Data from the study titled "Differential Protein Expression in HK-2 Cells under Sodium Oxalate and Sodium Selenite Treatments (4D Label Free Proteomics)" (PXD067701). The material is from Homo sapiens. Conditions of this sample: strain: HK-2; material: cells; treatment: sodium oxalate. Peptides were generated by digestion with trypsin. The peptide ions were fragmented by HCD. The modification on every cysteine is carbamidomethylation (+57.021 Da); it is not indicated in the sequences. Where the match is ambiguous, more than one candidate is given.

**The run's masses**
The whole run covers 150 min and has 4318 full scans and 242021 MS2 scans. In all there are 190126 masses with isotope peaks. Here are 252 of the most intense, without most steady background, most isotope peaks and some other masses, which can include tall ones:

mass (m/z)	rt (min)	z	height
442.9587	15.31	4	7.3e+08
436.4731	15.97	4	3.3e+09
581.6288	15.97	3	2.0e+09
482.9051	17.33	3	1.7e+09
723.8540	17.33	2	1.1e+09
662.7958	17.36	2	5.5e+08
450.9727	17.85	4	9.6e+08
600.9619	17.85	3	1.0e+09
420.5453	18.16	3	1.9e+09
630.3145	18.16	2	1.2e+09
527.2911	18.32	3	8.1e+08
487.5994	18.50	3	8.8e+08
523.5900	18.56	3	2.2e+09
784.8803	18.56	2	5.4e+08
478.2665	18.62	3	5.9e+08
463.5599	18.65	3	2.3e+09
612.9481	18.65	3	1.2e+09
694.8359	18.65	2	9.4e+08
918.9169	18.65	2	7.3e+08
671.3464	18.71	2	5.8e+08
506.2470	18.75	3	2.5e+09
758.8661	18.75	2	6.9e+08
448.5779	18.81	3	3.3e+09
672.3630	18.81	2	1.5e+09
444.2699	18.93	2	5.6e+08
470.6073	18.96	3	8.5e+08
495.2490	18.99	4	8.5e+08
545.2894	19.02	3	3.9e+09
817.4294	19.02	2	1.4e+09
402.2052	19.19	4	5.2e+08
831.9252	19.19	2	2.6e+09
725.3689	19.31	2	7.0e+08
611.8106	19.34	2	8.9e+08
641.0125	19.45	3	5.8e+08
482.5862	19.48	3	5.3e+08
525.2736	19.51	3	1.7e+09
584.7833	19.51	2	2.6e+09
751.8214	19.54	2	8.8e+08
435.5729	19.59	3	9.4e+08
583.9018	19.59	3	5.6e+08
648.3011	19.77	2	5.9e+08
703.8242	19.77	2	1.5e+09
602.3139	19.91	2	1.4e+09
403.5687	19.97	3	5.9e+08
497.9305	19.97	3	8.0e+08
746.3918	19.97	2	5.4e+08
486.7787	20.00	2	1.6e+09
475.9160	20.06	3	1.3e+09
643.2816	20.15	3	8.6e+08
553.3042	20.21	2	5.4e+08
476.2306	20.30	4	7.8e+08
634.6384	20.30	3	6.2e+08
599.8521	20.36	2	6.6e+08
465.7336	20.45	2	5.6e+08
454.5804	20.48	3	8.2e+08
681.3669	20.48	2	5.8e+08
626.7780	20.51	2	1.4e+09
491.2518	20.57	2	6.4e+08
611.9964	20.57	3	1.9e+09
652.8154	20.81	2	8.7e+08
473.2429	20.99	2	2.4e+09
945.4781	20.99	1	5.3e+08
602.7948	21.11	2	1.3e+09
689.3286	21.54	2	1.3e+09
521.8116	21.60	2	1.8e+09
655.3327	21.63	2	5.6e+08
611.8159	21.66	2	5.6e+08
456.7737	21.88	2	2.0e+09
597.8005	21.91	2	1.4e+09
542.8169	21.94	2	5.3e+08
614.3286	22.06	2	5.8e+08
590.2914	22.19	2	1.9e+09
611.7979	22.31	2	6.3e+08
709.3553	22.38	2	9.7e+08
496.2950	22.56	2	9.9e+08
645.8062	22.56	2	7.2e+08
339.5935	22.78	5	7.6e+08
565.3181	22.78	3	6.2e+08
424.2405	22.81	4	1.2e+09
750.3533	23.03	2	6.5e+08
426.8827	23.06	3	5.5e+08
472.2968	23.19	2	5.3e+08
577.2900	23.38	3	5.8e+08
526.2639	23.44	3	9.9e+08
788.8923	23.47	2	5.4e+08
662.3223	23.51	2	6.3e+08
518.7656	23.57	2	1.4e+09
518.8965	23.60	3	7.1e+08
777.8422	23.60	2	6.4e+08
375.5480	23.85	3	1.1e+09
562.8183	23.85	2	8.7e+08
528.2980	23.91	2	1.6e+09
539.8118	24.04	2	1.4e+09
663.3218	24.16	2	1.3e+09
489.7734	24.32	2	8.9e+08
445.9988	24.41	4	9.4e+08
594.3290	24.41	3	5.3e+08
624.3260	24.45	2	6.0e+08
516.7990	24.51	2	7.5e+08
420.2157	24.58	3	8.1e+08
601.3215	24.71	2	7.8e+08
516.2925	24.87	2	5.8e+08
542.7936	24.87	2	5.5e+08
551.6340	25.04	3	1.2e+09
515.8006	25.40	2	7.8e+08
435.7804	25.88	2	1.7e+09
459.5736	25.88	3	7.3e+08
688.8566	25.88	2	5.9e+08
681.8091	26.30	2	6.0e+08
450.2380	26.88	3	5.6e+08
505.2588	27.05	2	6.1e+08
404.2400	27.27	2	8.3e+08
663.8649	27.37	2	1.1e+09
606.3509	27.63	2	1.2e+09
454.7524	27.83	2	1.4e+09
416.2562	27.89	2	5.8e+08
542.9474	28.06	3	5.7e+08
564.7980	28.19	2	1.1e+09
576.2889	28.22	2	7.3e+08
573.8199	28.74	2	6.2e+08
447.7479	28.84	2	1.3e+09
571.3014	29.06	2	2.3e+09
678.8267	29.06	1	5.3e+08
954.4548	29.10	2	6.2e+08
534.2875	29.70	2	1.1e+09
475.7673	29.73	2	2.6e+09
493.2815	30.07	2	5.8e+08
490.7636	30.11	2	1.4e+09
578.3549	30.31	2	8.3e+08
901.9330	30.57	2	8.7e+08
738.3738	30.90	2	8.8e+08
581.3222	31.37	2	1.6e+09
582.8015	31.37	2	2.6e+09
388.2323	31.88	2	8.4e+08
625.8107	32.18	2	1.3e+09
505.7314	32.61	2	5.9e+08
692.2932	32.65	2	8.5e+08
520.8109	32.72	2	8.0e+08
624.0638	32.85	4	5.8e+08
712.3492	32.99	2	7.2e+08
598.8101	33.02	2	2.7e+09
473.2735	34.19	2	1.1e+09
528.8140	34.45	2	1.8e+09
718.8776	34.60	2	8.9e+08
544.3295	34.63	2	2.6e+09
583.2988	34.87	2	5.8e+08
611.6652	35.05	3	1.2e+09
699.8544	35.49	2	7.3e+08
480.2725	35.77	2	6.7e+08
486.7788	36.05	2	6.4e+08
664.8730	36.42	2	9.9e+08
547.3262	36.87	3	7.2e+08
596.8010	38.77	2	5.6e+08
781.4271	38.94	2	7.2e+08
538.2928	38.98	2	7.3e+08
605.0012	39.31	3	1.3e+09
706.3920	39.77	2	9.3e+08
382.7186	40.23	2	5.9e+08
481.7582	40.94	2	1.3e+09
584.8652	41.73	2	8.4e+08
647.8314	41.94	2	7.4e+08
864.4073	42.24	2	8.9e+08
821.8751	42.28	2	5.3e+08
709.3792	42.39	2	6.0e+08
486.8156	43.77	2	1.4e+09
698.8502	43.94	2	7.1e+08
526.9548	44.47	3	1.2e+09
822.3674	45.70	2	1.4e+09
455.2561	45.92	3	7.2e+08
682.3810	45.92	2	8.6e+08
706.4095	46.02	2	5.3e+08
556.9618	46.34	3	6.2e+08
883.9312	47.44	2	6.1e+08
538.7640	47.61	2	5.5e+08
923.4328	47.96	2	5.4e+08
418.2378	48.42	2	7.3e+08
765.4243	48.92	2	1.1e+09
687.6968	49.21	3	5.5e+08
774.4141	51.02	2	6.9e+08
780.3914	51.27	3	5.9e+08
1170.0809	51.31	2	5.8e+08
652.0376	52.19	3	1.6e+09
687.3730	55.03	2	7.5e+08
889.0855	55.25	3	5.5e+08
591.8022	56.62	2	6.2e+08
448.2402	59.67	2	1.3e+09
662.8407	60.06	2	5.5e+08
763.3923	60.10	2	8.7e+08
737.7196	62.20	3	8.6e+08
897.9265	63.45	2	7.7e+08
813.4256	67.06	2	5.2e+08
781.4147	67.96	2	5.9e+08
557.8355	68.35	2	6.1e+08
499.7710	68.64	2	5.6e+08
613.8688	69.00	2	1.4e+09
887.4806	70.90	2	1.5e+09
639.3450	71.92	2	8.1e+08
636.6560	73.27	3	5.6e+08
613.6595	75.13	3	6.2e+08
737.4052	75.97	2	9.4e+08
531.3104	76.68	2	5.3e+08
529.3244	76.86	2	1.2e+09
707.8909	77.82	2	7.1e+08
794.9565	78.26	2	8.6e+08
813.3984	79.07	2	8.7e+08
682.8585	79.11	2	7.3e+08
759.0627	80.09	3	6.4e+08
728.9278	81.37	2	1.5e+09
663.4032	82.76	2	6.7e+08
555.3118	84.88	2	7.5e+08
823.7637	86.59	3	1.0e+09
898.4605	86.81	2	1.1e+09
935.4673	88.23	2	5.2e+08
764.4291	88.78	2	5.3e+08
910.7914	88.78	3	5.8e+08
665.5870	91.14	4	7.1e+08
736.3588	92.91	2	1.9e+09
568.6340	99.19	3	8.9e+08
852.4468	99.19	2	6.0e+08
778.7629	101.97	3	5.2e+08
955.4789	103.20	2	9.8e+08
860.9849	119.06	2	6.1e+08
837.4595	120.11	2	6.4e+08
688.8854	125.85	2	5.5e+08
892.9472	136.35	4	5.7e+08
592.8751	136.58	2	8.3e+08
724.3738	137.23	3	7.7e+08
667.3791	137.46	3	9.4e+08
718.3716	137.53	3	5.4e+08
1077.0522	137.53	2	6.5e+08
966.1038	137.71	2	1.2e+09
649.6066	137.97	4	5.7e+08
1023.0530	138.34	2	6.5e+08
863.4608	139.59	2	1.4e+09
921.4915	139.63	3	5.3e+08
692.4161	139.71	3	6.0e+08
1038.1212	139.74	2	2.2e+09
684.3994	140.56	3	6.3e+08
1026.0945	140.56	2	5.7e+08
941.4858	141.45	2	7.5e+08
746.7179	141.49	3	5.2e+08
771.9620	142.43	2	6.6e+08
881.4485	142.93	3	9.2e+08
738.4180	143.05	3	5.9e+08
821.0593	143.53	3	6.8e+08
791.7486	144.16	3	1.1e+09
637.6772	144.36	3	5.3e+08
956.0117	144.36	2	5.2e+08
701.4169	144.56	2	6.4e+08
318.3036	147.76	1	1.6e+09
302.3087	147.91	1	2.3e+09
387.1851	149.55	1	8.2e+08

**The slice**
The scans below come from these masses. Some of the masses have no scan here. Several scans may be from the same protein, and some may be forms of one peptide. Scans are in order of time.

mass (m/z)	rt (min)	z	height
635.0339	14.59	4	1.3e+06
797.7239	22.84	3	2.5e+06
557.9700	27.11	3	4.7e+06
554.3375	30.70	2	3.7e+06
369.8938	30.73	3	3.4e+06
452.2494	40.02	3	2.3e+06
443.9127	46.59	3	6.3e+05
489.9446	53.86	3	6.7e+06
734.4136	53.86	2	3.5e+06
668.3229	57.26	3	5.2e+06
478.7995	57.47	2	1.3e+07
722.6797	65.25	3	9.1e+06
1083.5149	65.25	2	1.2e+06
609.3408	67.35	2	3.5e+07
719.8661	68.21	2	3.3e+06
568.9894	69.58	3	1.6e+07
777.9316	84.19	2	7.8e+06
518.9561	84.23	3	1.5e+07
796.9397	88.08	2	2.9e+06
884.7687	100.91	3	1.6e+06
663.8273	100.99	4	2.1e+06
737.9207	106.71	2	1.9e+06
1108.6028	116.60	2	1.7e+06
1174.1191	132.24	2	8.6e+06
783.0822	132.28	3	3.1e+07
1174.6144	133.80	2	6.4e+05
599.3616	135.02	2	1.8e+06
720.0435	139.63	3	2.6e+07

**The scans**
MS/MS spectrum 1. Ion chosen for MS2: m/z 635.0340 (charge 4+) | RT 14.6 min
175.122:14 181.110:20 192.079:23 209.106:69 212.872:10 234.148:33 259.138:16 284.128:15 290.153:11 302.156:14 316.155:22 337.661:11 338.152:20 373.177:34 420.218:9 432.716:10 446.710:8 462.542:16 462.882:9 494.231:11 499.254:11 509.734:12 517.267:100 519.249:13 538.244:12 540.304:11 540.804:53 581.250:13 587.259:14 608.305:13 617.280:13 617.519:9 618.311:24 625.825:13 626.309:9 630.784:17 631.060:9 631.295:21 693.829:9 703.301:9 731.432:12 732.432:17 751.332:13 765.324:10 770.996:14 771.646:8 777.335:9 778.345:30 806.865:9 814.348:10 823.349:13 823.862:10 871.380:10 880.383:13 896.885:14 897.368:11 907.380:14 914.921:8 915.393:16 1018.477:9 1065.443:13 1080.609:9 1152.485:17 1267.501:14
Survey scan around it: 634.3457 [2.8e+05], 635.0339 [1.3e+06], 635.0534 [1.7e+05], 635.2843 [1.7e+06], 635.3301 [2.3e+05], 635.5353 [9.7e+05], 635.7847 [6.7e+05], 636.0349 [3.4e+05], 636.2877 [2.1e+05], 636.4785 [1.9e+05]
Sequences that fit:
1) AHEVGHNFGSPHDSGTECTPGESK	very strong, 99%
Protein: Disintegrin and metalloproteinase domain-containing protein 10 (ADAM10, O14672)
Matched peaks: [(181.11, "a2"), (209.11, "b2"), (234.15, "y2"), (259.14, "y5^2+"), (284.13, "int. PGE"), (316.16, "b6^2+"), (338.15, "b3"), (373.18, "b7^2+"), (420.22, "y4"), (446.71, "b8^2+"), (462.54, "b13^3+"), (494.23, "b5"), (499.25, "y5-18"), (509.73, "b10-18^2+"), (517.27, "y5"), (587.26, "b17^3+"), (618.31, "y6"), (630.78, "precursor-17^4+"), (631.30, "b6"), (751.33, "y14^2+"), (765.32, "b15^2+"), (778.35, "y7"), (806.87, "b16-18^2+"), (814.35, "y16-18^2+"), (823.35, "y16^2+"), (871.38, "b17-18^2+"), (880.38, "b17^2+"), (896.89, "y17^2+"), (907.38, "y8"), (1018.48, "b10-18"), (1065.44, "y10"), (1152.49, "y11"), (1267.50, "y12")]

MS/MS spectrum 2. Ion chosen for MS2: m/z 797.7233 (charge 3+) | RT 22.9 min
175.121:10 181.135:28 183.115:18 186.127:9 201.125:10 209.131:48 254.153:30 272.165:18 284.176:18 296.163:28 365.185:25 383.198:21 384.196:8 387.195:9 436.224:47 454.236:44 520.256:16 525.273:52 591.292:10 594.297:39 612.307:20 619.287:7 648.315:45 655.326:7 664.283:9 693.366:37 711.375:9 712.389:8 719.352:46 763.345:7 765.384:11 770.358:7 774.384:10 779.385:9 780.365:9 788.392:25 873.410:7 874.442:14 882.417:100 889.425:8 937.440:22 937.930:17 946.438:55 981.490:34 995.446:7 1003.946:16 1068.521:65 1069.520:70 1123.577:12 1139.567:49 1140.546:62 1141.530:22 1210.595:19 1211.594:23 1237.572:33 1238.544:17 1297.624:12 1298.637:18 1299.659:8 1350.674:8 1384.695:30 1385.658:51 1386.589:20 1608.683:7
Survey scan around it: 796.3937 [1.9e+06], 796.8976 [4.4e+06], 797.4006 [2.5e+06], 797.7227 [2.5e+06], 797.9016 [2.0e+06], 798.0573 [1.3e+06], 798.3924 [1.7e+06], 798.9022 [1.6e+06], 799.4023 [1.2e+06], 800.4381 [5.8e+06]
Sequences that fit:
1) SLAPSPSASPVCHPPGHGDHLDR	weak, 40%
Protein: Serine/threonine-protein kinase 11-interacting protein (STK11IP, Q8N1F8), if the peptide is right
Matched peaks: [(175.12, "y1"), (183.12, "b2-18"), (201.13, "b2"), (254.15, "b3-18"), (272.17, "b3"), (619.29, "y11^2+"), (655.33, "y5"), (693.37, "b8-18"), (711.38, "b8"), (1237.57, "y11")]

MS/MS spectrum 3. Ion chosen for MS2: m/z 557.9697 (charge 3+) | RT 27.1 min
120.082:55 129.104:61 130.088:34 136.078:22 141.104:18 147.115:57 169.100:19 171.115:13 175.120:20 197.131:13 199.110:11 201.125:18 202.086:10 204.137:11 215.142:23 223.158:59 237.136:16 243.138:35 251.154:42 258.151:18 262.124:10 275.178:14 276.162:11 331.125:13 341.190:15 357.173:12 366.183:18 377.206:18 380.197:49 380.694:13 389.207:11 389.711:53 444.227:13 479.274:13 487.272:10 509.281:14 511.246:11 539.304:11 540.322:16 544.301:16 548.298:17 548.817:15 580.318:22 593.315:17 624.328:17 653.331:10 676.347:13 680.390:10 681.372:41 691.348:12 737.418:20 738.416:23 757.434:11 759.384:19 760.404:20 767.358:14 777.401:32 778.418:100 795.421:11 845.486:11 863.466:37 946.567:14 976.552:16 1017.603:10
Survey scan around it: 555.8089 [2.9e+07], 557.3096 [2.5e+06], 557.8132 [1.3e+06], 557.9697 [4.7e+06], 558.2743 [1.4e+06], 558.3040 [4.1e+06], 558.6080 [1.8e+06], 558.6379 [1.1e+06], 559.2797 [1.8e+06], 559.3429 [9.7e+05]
Sequences that fit:
1) VHELNTTVPTASFAGK	very strong, 99%
Protein: Protein MIX23 (MIX23, Q4VC31)
Matched peaks: [(120.08, "Imm-F"), (129.10, "y1-18"), (130.09, "y1-17"), (147.12, "y1"), (204.14, "y2"), (237.14, "b2"), (258.15, "y3-17"), (275.18, "y3"), (341.19, "y7^2+"), (366.18, "b3"), (380.20, "int. HEL"), (389.21, "b7-18^2+"), (389.71, "y8^2+"), (479.27, "b4"), (487.27, "b9-18^2+"), (509.28, "y5"), (580.32, "y6"), (593.32, "b5"), (676.35, "b6-18"), (681.37, "y7"), (760.40, "y8-18"), (777.40, "b7-18"), (778.42, "y8"), (795.42, "b7")]

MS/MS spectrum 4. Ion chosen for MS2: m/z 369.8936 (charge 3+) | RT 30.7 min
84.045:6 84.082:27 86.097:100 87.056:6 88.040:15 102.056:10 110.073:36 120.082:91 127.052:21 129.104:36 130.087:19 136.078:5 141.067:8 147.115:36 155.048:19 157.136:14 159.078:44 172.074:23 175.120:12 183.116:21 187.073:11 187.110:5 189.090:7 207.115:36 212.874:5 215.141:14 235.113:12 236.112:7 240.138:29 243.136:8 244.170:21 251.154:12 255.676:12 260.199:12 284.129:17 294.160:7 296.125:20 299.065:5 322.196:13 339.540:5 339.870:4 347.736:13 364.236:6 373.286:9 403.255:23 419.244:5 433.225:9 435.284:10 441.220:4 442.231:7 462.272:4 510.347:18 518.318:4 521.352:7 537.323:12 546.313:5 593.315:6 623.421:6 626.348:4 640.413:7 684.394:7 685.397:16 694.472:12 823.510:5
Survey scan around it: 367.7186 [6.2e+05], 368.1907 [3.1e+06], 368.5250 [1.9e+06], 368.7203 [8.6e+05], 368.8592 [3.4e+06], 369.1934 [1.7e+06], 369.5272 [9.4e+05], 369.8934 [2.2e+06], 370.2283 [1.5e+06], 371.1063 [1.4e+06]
Sequences that fit:
1) GNLEAIHIIK	very strong, 99%
Protein: T-complex protein 1 subunit beta (CCT2, P78371)
Matched peaks: [(84.05, "Imm-E-18"), (84.08, "Imm-K-17"), (86.10, "Imm-L/I"), (87.06, "Imm-N"), (102.06, "Imm-E"), (110.07, "Imm-H"), (129.10, "y1-18"), (130.09, "y1-17"), (147.12, "y1"), (155.05, "b2-17"), (172.07, "b2"), (255.68, "y4^2+"), (260.20, "y2"), (347.74, "y6^2+"), (364.24, "int. IHI"), (373.29, "y3"), (403.26, "y7-18^2+"), (510.35, "y4"), (623.42, "y5"), (694.47, "y6"), (823.51, "y7")]

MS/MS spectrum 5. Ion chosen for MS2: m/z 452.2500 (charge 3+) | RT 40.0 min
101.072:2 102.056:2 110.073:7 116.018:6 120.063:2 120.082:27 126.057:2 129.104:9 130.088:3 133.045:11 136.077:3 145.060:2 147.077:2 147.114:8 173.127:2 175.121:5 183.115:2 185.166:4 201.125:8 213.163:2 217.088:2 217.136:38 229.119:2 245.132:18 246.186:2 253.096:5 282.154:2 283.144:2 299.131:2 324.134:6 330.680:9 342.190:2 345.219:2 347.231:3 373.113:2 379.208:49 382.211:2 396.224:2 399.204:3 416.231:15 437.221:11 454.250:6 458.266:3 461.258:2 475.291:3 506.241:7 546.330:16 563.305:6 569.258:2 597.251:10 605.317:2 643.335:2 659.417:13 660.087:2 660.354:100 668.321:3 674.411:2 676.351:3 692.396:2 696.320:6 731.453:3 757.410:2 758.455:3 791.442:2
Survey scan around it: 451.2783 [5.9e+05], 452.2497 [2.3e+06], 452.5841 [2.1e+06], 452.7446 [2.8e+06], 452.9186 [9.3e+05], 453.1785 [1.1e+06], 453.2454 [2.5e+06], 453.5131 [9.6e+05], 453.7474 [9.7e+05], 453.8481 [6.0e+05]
Sequences that fit:
1) HDALCVLAQTVK	very strong, 99%
Protein: T-complex protein 1 subunit beta (CCT2, P78371)
Matched peaks: [(101.07, "Imm-Q"), (110.07, "Imm-H"), (129.10, "y1-18"), (130.09, "y1-17"), (133.05, "Imm-C(cam)"), (147.11, "y1"), (246.19, "y2"), (253.10, "b2"), (299.13, "b5^2+"), (324.13, "b3"), (347.23, "y3"), (437.22, "b4"), (458.27, "y4-17"), (475.29, "y4"), (546.33, "y5"), (569.26, "a5"), (597.25, "b5"), (659.42, "y6"), (668.32, "a6"), (696.32, "b6")]

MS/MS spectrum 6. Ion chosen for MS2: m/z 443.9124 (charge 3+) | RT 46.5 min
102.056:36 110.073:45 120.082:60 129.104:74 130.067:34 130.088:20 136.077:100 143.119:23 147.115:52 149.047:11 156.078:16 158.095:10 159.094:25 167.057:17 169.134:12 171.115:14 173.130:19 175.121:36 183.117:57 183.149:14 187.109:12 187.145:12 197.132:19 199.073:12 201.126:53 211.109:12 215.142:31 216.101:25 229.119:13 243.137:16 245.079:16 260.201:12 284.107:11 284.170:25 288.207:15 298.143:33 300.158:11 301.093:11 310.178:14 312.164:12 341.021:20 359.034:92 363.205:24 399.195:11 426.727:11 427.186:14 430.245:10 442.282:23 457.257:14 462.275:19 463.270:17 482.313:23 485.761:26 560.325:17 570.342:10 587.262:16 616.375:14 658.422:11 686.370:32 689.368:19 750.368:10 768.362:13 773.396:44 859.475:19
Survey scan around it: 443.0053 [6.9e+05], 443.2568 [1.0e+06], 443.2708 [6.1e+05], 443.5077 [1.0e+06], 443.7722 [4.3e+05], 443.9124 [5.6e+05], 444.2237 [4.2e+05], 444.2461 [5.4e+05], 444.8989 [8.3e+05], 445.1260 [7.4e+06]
Sequences that fit:
1) EVLEGLEYLHK	very strong, 99%
Protein: Serine/threonine-protein kinase OSR1 (OXSR1, O95747)
Matched peaks: [(102.06, "a1"), (110.07, "Imm-H"), (129.10, "y1-18"), (130.09, "y1-17"), (136.08, "Imm-Y"), (147.12, "y1"), (201.13, "a2"), (211.11, "b2-18"), (229.12, "b2"), (284.17, "y2"), (300.16, "int. LEG"), (430.25, "y7^2+"), (485.76, "y8-18^2+"), (560.33, "y4"), (689.37, "y5"), (859.48, "y7")]

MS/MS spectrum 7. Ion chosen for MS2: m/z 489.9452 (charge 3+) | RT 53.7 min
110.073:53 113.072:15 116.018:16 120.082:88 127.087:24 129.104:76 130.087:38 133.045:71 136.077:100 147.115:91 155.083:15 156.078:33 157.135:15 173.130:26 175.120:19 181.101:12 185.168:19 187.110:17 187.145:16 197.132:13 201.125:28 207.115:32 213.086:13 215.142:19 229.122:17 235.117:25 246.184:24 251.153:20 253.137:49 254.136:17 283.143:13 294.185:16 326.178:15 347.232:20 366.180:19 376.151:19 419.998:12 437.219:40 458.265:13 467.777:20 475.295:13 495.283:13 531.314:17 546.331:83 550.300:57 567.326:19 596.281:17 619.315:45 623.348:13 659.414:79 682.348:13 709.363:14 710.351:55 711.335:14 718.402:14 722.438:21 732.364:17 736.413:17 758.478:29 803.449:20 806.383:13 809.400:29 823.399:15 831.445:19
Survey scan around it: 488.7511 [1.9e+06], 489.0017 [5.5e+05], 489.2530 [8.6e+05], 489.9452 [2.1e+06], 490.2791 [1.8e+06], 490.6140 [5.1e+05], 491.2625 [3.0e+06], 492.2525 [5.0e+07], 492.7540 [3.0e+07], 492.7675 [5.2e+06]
Compared with scan 5, the neutral mass is about 113.09 Da heavier. Shared peaks include scan 5's y1, y2, y3, y4, y5 and y6. Shifted by that mass: scan 5's b2 to 366.18 (b3 here), b3 to 437.22 (b4 here), b4 to 550.30 (b5 here), b6 to 809.40 (b7 here).
Sequences that fit:
1) LHDALCVLAQTVK	very strong, 99%
Protein: T-complex protein 1 subunit beta (CCT2, P78371)
Matched peaks: [(110.07, "Imm-H"), (129.10, "y1-18"), (130.09, "y1-17"), (133.05, "Imm-C(cam)"), (147.12, "y1"), (246.18, "y2"), (251.15, "b2"), (347.23, "y3"), (366.18, "b3"), (437.22, "b4"), (458.27, "y4-17"), (475.30, "y4"), (546.33, "y5"), (550.30, "b5"), (659.41, "y6"), (758.48, "y7"), (809.40, "b7")]

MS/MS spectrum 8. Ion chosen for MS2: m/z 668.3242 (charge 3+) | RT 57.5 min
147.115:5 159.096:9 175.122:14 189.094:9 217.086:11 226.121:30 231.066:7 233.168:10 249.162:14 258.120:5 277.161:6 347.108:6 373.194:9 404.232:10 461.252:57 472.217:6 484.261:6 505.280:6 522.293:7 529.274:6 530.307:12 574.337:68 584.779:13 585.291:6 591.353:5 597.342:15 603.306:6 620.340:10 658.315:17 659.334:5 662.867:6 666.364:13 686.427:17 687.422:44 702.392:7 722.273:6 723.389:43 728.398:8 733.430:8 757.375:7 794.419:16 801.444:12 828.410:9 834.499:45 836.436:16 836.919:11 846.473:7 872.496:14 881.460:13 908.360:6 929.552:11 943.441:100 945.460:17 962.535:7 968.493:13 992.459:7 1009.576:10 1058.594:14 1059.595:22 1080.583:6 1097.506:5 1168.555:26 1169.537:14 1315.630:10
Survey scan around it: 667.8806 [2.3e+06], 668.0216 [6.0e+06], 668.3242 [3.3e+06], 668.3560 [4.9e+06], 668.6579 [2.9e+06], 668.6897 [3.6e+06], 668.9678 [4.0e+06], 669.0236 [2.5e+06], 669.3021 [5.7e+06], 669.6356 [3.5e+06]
Sequences that fit:
1) GGGCSEMLMAHAVTQLANR	moderate, 80%
Protein: T-complex protein 1 subunit beta (CCT2, P78371), if the peptide is right
Matched peaks: [(175.12, "y1"), (505.28, "y9^2+"), (662.87, "y12^2+"), (702.39, "y6"), (801.44, "y7"), (872.50, "y8"), (1080.58, "y10")]

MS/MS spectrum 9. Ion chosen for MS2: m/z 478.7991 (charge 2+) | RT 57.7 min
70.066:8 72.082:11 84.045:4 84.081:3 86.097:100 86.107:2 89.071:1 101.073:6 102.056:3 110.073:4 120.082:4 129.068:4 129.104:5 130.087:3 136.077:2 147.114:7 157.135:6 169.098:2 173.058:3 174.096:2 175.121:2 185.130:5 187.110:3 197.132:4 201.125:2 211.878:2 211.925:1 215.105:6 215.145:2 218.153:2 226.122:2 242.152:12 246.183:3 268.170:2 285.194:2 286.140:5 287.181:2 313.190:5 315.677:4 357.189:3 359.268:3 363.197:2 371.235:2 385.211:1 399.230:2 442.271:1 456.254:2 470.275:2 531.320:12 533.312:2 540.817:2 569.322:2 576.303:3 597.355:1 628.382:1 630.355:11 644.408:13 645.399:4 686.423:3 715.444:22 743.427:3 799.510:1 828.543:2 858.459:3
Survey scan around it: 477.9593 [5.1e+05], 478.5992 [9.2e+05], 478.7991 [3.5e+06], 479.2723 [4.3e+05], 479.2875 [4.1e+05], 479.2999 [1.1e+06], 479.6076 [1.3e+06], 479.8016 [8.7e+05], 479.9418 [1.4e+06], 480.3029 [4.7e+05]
Sequences that fit:
1) GAIAIGDLVK	very strong, 99%
Protein: T-complex protein 1 subunit beta (CCT2, P78371)
Matched peaks: [(72.08, "Imm-V"), (84.08, "Imm-K-17"), (86.10, "Imm-L/I"), (101.07, "a2"), (129.07, "b2"), (129.10, "y1-18"), (130.09, "y1-17"), (147.11, "y1"), (157.14, "int. AI-28"), (173.06, "int. GD"), (185.13, "int. AI"), (242.15, "b3"), (246.18, "y2"), (285.19, "a4"), (286.14, "int. IGD"), (313.19, "b4"), (359.27, "y3"), (385.21, "int. GDLV"), (399.23, "int. IGDL"), (470.28, "precursor-17^2+"), (531.32, "y5"), (644.41, "y6"), (715.44, "y7"), (828.54, "y8")]

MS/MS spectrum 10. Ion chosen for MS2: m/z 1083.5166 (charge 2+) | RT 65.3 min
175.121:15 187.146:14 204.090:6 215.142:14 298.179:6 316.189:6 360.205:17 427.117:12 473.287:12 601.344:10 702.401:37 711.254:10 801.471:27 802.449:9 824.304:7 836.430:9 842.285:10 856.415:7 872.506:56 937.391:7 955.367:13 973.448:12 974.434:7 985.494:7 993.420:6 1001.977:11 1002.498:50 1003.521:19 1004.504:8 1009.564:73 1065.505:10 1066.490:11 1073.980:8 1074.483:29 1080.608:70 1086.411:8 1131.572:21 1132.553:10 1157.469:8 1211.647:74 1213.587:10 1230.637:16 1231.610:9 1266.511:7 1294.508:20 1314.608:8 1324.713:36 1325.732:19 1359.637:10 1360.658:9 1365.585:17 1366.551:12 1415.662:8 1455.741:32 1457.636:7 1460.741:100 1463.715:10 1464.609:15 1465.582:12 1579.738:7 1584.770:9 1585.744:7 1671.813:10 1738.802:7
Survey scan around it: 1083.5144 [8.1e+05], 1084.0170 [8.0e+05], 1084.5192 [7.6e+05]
Sequences that fit:
1) YGGGCSEMLMAHAVTQLANR	very strong, 99%
Protein: T-complex protein 1 subunit beta (CCT2, P78371)
Matched peaks: [(175.12, "y1"), (360.21, "y3"), (473.29, "y4"), (601.34, "y5"), (702.40, "y6"), (711.25, "b7"), (801.47, "y7"), (836.43, "y15^2+"), (842.29, "b8"), (872.51, "y8"), (955.37, "b9"), (973.45, "y18^2+"), (1001.98, "y19^2+"), (1009.56, "y9"), (1074.48, "precursor-18^2+"), (1080.61, "y10"), (1086.41, "b10"), (1157.47, "b11"), (1211.65, "y11"), (1266.51, "a12"), (1294.51, "b12"), (1324.71, "y12"), (1455.74, "y13"), (1464.61, "b14"), (1584.77, "y14"), (1671.81, "y15")]

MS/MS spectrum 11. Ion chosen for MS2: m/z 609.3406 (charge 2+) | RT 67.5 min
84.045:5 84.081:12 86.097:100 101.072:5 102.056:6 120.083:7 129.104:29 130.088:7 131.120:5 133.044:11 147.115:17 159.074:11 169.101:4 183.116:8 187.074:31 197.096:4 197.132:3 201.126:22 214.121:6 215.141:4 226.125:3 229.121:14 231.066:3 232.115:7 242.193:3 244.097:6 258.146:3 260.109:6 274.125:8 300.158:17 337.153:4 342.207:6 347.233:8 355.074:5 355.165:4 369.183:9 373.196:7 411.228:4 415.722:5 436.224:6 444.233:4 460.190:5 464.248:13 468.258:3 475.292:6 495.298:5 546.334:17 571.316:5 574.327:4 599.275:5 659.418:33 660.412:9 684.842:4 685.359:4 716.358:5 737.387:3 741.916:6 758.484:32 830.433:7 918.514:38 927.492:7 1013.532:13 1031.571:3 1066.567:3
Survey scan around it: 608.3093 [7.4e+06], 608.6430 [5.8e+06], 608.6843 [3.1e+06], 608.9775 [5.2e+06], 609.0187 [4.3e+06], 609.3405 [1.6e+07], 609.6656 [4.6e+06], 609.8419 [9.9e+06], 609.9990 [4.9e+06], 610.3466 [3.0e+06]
Relative to scan 5, this peptide measures about 137.06 Da lighter. Recurring here: scan 5's y1, y3, y4, y5 and y6. Moved by the same mass: that scan's b3 to 187.07 (b2 here), b4 to 300.16 (b3 here), b5 to 460.19 (b4 here).
Sequences that fit:
1) DALCVLAQTVK	very strong, 99%
Protein: T-complex protein 1 subunit beta (CCT2, P78371)
Matched peaks: [(84.05, "Imm-Q-17"), (84.08, "Imm-K-17"), (86.10, "Imm-L/I"), (101.07, "Imm-Q"), (129.10, "y1-18"), (130.09, "y1-17"), (133.04, "Imm-C(cam)"), (147.12, "y1"), (183.12, "int. TV-18"), (187.07, "b2"), (201.13, "int. TV"), (232.12, "int. CV-28"), (260.11, "int. CV"), (274.13, "int. LC"), (300.16, "b3"), (347.23, "y3"), (373.20, "int. LCV"), (444.23, "int. ALCV"), (460.19, "b4"), (475.29, "y4"), (546.33, "y5"), (659.42, "y6"), (758.48, "y7"), (918.51, "y8")]

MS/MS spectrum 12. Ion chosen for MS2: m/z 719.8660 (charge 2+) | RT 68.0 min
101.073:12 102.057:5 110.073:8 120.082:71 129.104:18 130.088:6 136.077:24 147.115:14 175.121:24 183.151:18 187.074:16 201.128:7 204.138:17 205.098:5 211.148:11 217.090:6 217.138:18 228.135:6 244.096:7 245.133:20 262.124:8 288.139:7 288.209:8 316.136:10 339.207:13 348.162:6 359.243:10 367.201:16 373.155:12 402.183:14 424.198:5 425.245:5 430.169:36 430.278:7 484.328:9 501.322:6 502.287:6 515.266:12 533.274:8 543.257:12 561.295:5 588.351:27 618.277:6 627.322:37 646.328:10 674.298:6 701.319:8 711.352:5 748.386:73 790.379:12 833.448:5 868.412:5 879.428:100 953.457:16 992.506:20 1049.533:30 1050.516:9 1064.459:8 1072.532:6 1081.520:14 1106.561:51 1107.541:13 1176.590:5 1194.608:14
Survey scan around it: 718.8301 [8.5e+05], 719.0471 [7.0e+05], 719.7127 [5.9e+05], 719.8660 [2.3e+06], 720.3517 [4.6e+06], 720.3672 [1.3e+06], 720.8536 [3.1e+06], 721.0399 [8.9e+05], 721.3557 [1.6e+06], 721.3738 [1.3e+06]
Sequences that fit:
1) FPLQYYPYYGK	very strong, 99%
Protein: Sodium/potassium-transporting ATPase subunit beta-1 (ATP1B1, P05026)
Matched peaks: [(101.07, "Imm-Q"), (120.08, "Imm-F"), (129.10, "y1-18"), (130.09, "y1-17"), (136.08, "Imm-Y"), (147.12, "y1"), (204.14, "y2"), (217.14, "a2"), (245.13, "b2"), (339.21, "int. PLQ"), (367.20, "y3"), (627.32, "y5"), (646.33, "y10^2+"), (711.35, "precursor-17^2+"), (790.38, "y6"), (953.46, "y7"), (1072.53, "b8"), (1081.52, "y8"), (1194.61, "y9")]

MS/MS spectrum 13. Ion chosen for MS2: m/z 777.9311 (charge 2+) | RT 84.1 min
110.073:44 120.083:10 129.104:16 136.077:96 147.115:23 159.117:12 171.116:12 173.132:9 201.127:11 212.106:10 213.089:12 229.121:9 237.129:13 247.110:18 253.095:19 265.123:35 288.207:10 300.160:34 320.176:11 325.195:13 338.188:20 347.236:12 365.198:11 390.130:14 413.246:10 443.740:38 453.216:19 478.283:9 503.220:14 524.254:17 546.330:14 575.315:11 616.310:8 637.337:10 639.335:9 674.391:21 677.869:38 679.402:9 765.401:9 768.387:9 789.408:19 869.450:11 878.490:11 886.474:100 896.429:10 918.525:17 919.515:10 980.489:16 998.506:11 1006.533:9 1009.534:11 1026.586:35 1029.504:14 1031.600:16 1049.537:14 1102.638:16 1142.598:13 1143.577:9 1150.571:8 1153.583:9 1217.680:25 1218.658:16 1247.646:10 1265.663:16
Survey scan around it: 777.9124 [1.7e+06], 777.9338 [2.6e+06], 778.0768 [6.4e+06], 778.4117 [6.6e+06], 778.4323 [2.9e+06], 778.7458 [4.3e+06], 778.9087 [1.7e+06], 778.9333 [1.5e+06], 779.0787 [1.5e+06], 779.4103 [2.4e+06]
Compared with scan 7, the neutral mass is about 87.03 Da heavier. The peaks in common include scan 7's y1, y3 and y5. Moved by the same mass: scan 7's b2 to 338.19 (b3 here), b3 to 453.22 (b4 here), b4 to 524.25 (b5 here), b5 to 637.34 (b6 here), b7 to 896.43 (b8 here).
Sequences that fit:
1) SLHDALCVLAQTVK	very strong, 99%
Protein: T-complex protein 1 subunit beta (CCT2, P78371)
Matched peaks: [(110.07, "Imm-H"), (129.10, "y1-18"), (147.12, "y1"), (173.13, "a2"), (201.13, "b2"), (300.16, "int. DAL"), (320.18, "b3-18"), (338.19, "b3"), (347.24, "y3"), (453.22, "b4"), (524.25, "b5"), (546.33, "y5"), (637.34, "b6"), (677.87, "y12^2+"), (896.43, "b8"), (918.53, "y8"), (1009.53, "b9"), (1031.60, "y9"), (1102.64, "y10"), (1217.68, "y11")]

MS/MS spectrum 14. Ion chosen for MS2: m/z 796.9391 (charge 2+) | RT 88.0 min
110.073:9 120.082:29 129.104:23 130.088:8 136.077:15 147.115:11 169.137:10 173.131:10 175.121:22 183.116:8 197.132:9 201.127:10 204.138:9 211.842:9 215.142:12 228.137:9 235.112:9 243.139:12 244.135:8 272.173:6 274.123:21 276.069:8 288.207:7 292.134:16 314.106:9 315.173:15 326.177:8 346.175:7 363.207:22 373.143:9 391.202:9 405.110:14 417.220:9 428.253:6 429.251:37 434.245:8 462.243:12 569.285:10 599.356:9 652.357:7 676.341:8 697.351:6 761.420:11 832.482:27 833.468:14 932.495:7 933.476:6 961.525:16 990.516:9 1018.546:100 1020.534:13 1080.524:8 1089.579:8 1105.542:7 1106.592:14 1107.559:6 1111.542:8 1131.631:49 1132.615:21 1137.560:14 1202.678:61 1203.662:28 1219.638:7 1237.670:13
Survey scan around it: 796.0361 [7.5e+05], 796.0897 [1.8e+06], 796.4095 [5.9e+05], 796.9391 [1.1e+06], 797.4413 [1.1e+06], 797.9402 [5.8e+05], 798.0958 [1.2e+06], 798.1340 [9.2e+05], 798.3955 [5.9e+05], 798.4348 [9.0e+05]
Sequences that fit:
1) FSGVALGEACTIVLR	very strong, 99%
Protein: T-complex protein 1 subunit beta (CCT2, P78371)
Matched peaks: [(120.08, "Imm-F"), (175.12, "y1"), (197.13, "int. TI-18"), (215.14, "int. TI"), (228.14, "int. GVA"), (235.11, "b2"), (274.12, "b3-18"), (288.21, "y2"), (292.13, "b3"), (315.17, "int. SGVA"), (363.21, "a4"), (391.20, "b4"), (434.25, "a5"), (462.24, "b5"), (832.48, "y7"), (961.53, "y8"), (1018.55, "y9"), (1131.63, "y10"), (1202.68, "y11")]

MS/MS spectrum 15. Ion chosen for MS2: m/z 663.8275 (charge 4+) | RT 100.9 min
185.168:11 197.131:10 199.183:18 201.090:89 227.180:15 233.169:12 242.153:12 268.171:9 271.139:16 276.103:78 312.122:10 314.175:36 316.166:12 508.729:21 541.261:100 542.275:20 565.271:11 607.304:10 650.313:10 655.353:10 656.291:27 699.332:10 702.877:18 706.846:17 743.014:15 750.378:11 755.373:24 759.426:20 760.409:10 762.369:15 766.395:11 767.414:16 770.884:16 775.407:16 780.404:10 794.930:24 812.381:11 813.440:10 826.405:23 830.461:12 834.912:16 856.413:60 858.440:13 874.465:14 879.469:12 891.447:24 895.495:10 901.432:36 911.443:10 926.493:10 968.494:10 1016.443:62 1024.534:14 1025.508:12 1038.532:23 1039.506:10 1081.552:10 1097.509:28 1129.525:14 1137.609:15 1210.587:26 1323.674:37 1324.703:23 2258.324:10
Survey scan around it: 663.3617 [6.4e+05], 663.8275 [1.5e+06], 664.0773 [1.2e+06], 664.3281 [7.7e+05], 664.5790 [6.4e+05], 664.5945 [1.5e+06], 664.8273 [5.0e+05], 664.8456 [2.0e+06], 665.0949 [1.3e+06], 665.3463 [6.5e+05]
Sequences that fit:
1) AELLMSLHDLDVGEICTVDPCHK	strong, 90%
Protein: Negative elongation factor B (NELFB, Q8WX92)
Matched peaks: [(201.09, "b2"), (271.14, "y4^2+"), (314.18, "b3"), (508.73, "y8^2+"), (541.26, "y4"), (565.27, "y9^2+"), (656.29, "y5"), (856.41, "y7"), (1016.44, "y8"), (1129.53, "y9")]

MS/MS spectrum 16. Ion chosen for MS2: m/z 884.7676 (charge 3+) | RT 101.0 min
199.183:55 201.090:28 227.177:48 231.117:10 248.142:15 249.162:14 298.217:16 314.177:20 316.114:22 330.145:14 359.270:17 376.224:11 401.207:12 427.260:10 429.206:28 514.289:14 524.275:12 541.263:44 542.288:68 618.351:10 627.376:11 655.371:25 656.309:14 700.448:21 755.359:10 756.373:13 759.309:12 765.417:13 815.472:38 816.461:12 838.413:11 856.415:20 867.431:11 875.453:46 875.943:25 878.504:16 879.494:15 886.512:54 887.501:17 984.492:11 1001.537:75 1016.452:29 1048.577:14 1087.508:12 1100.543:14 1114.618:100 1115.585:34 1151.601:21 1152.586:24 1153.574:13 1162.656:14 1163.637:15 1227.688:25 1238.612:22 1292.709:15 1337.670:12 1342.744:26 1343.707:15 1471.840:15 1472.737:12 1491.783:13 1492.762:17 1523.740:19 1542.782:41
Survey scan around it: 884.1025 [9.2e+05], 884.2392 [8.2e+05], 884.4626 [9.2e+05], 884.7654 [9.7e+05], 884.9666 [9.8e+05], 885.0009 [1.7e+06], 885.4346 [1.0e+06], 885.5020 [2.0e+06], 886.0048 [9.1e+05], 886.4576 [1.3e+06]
Same neutral mass as scan 15, in a different charge state and at about the same time. The peaks in common include scan 15's b2, b3, y4, y7 and y8.
Sequences that fit:
1) AELLMSLHDLDVGEICTVDPCHK	strong, 90%
Protein: Negative elongation factor B (NELFB, Q8WX92)
Matched peaks: [(201.09, "b2"), (314.18, "b3"), (427.26, "b4"), (541.26, "y4"), (755.36, "y6"), (838.41, "y7-18"), (856.42, "y7"), (1016.45, "y8"), (1238.61, "b11"), (1337.67, "b12"), (1523.74, "b14")]
Probable co-eluting peptide: QFAEENGLLFLEASAK/2 at m/z 883.97, with y4 376.22, y6 618.35, y8 878.50, y11 1162.66, y14 1491.78

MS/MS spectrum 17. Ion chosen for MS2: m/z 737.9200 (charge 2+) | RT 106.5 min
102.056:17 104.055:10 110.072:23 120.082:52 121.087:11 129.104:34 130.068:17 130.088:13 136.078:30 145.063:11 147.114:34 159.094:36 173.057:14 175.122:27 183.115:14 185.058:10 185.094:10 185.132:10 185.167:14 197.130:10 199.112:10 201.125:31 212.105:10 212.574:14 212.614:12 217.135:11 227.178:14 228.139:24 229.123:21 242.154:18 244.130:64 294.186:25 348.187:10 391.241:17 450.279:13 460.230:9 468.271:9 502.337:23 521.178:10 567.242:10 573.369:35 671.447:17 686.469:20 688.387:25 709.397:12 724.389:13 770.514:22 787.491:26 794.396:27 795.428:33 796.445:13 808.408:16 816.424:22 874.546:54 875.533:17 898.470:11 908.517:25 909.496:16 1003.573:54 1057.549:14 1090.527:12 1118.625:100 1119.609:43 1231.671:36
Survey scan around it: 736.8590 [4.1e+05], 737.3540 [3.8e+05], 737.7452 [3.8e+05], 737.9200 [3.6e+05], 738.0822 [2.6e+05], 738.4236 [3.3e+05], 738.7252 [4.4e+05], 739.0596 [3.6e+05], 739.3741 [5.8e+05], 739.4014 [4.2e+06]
Sequences that fit:
1) SGVLDESTIATILR	very strong, 99%
Protein: Serine/threonine-protein kinase OSR1 (OXSR1, O95747)
Matched peaks: [(102.06, "Imm-E"), (145.06, "b2"), (175.12, "y1"), (244.13, "b3"), (502.34, "y4"), (573.37, "y5"), (686.47, "y6"), (787.49, "y7"), (874.55, "y8"), (1003.57, "y9"), (1118.63, "y10"), (1231.67, "y11")]

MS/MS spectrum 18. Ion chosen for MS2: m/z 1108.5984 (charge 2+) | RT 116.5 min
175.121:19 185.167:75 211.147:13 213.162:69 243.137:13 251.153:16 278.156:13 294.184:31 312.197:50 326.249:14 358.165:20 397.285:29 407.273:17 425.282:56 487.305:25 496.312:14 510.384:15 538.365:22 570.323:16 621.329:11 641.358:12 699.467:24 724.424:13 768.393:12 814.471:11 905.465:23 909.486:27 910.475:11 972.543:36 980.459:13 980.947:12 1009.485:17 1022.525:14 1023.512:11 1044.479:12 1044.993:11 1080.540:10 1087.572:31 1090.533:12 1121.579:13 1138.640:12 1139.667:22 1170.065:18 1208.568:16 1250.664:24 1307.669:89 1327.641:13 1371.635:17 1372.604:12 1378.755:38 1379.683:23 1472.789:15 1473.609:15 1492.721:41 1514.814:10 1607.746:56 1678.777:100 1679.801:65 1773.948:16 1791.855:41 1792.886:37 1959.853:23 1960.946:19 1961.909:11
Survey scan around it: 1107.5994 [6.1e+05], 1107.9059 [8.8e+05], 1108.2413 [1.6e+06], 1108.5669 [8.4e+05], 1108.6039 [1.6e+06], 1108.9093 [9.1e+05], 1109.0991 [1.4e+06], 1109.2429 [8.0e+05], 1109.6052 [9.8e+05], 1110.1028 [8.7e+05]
Sequences that fit:
1) LPTIIADNAGYDSADLVAQLR	very strong, 99%
Protein: T-complex protein 1 subunit beta (CCT2, P78371)
Matched peaks: [(175.12, "y1"), (211.15, "b2"), (294.18, "b3-18"), (312.20, "b3"), (407.27, "b4-18"), (425.28, "b4"), (487.31, "y4"), (496.31, "int. PTIIA"), (538.37, "b5"), (724.42, "b7"), (814.47, "y7"), (909.49, "b9"), (972.54, "y9"), (1087.57, "y10"), (1307.67, "y12"), (1492.72, "y14"), (1607.75, "y15"), (1678.78, "y16"), (1791.86, "y17")]

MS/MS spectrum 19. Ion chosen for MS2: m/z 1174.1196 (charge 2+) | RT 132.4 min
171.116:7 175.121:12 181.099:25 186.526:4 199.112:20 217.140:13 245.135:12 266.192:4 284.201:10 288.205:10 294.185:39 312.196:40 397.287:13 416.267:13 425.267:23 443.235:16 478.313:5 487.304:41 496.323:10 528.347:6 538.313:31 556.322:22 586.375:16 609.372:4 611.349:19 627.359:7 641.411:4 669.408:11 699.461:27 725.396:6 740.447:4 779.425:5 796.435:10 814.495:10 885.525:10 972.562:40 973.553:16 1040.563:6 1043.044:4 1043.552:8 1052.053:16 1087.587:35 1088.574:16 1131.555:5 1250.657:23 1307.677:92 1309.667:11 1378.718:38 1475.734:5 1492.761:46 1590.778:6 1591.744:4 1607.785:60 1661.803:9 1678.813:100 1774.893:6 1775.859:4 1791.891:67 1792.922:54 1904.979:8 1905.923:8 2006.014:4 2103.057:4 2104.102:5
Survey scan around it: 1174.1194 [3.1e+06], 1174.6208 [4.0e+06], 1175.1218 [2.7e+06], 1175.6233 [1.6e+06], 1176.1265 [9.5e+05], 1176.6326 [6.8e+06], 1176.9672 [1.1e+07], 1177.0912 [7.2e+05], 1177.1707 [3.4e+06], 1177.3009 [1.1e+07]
Relative to scan 18, this peptide measures about 131.04 Da heavier. Recurring here: scan 18's y1, y4, y9, y10, y12, y16 and y17. Moved by the same mass: that scan's b3 to 443.24 (b4 here), b4 to 556.32 (b5 here), b5 to 669.41 (b6 here).
Sequences that fit:
1) MLPTIIADNAGYDSADLVAQLR	very strong, 99%
Protein: T-complex protein 1 subunit beta (CCT2, P78371)
Matched peaks: [(171.12, "int. VA"), (175.12, "y1"), (181.10, "int. PT-18"), (199.11, "int. PT"), (217.14, "a2"), (245.14, "b2"), (284.20, "int. LVA"), (288.21, "y2"), (294.19, "int. LPT-18"), (312.20, "int. LPT"), (416.27, "y3"), (443.24, "b4"), (487.30, "y4"), (538.31, "b5-18"), (556.32, "b5"), (586.38, "y5"), (611.35, "int. PTIIAD"), (641.41, "a6"), (669.41, "b6"), (699.46, "y6"), (740.45, "b7"), (814.50, "y7"), (885.53, "y8"), (972.56, "y9"), (1040.56, "b10"), (1043.04, "y20-18^2+"), (1043.55, "y20-17^2+"), (1052.05, "y20^2+"), (1087.59, "y10"), (1250.66, "y11"), (1307.68, "y12"), (1378.72, "y13"), (1475.73, "y14-17"), (1492.76, "y14"), (1590.78, "y15-17"), (1607.79, "y15"), (1661.80, "y16-17"), (1678.81, "y16"), (1774.89, "y17-17"), (1791.89, "y17"), (1904.98, "y18"), (2006.01, "y19")]

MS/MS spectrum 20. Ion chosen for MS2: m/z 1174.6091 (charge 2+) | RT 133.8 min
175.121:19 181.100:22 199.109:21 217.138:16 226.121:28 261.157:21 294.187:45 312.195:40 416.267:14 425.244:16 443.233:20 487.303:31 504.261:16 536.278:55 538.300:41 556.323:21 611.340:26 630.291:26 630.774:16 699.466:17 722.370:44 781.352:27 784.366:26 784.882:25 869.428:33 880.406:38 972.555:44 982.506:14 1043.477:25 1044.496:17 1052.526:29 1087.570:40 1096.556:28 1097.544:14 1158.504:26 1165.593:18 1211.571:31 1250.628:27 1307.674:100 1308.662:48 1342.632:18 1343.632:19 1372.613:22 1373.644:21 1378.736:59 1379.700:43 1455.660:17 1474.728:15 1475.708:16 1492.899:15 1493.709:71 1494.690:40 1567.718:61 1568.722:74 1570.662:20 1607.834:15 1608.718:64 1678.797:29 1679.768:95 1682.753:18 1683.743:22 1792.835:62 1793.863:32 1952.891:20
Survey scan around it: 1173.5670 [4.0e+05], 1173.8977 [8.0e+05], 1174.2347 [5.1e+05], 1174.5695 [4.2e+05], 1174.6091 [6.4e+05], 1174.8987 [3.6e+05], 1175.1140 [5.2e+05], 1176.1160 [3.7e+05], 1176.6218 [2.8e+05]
Against scan 19, the neutral mass is about 0.98 Da heavier. Recurring here: scan 19's b4, b5, y1, y3, y4, y9, y10 and y12. Shifted by that mass, divided by the ion's charge: that scan's y14 to 1493.71, y16 to 1679.77, y20^2+ to 1052.53.
Sequences that fit:
1) MLPTIIADN(deam)AGYDSADLVAQLR	moderate, 65%
Protein: T-complex protein 1 subunit beta (CCT2, P78371), if the peptide is right
Matched peaks: [(175.12, "y1"), (217.14, "a2"), (312.20, "int. LPT"), (416.27, "y3"), (443.23, "b4"), (487.30, "y4"), (538.30, "b5-18"), (556.32, "b5"), (611.34, "int. PTIIAD"), (972.56, "y9"), (1052.53, "y20^2+"), (1087.57, "y10"), (1165.59, "precursor-18^2+"), (1250.63, "y11"), (1307.67, "y12"), (1475.71, "y14-18"), (1493.71, "y14"), (1679.77, "y16")]

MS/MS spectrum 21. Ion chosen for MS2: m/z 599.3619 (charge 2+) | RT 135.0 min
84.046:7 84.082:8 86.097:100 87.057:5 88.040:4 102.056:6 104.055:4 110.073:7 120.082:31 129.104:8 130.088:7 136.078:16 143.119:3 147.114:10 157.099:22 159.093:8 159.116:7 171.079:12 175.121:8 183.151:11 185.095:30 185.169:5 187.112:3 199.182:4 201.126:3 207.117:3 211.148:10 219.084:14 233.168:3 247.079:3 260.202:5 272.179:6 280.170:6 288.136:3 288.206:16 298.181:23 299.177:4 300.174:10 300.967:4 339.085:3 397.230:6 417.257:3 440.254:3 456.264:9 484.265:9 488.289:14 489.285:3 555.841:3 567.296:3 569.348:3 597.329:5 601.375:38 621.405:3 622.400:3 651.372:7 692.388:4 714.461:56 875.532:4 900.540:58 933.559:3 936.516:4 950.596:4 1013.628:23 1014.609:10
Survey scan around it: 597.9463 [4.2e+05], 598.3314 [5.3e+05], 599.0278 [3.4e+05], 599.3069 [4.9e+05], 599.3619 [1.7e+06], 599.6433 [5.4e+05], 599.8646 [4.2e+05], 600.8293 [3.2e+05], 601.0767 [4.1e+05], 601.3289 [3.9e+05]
Sequences that fit:
1) SPLWLLAELR	very strong, 99%
Protein: Serine/threonine-protein kinase 11-interacting protein (STK11IP, Q8N1F8)
Matched peaks: [(84.05, "Imm-E-18"), (86.10, "Imm-L/I"), (102.06, "Imm-E"), (157.10, "a2"), (159.09, "Imm-W"), (175.12, "y1"), (183.15, "int. PL-28"), (185.10, "b2"), (211.15, "int. PL"), (272.18, "int. LW-28"), (280.17, "b3-18"), (288.21, "y2"), (298.18, "b3"), (300.17, "int. LW"), (397.23, "int. PLW"), (456.26, "a4"), (484.27, "b4"), (488.29, "y4"), (555.84, "y9^2+"), (601.38, "y5"), (714.46, "y6"), (900.54, "y7"), (1013.63, "y8")]

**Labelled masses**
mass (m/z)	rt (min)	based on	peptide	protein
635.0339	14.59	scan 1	AHEVGHNFGSPHDSGTECTPGESK	ADAM10
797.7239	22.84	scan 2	SLAPSPSASPVCHPPGHGDHLDR (only a guess)	STK11IP, if the peptide is right
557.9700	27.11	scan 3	VHELNTTVPTASFAGK	MIX23
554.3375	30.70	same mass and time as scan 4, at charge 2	GNLEAIHIIK	CCT2
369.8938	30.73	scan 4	GNLEAIHIIK	CCT2
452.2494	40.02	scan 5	HDALCVLAQTVK	CCT2
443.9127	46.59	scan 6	EVLEGLEYLHK	OXSR1
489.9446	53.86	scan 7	LHDALCVLAQTVK	CCT2
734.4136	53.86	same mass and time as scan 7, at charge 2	LHDALCVLAQTVK	CCT2
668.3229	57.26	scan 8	GGGCSEMLMAHAVTQLANR (uncertain)	CCT2, if the peptide is right
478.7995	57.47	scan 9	GAIAIGDLVK	CCT2
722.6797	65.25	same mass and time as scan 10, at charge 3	YGGGCSEMLMAHAVTQLANR	CCT2
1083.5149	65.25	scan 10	YGGGCSEMLMAHAVTQLANR	CCT2
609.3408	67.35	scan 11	DALCVLAQTVK	CCT2
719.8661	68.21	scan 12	FPLQYYPYYGK	ATP1B1
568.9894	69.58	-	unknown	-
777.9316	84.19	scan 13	SLHDALCVLAQTVK	CCT2
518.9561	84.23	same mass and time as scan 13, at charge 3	SLHDALCVLAQTVK	CCT2
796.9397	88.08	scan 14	FSGVALGEACTIVLR	CCT2
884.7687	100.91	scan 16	AELLMSLHDLDVGEICTVDPCHK	NELFB
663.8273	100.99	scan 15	AELLMSLHDLDVGEICTVDPCHK	NELFB
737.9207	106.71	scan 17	SGVLDESTIATILR	OXSR1
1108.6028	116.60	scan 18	LPTIIADNAGYDSADLVAQLR	CCT2
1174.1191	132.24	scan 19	MLPTIIADNAGYDSADLVAQLR	CCT2
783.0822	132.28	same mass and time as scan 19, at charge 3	MLPTIIADNAGYDSADLVAQLR	CCT2
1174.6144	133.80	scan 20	MLPTIIADN(deam)AGYDSADLVAQLR (uncertain)	CCT2, if the peptide is right
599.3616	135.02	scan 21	SPLWLLAELR	STK11IP
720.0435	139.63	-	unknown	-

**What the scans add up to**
- Scans 4, 5, 7, 9, 10, 11, 13, 14, 18 and 19: 10 peptides of T-complex protein 1 subunit beta (CCT2, P78371). These scans cover residues 31-40, 194-203, 362-376, 389-402, 408-427 and 445-466 of its 535 residues. Scans 8 and 20 may belong here too.
- Scans 6 and 17: 2 peptides of Serine/threonine-protein kinase OSR1 (OXSR1, O95747). These scans cover residues 115-139 of its 527 residues.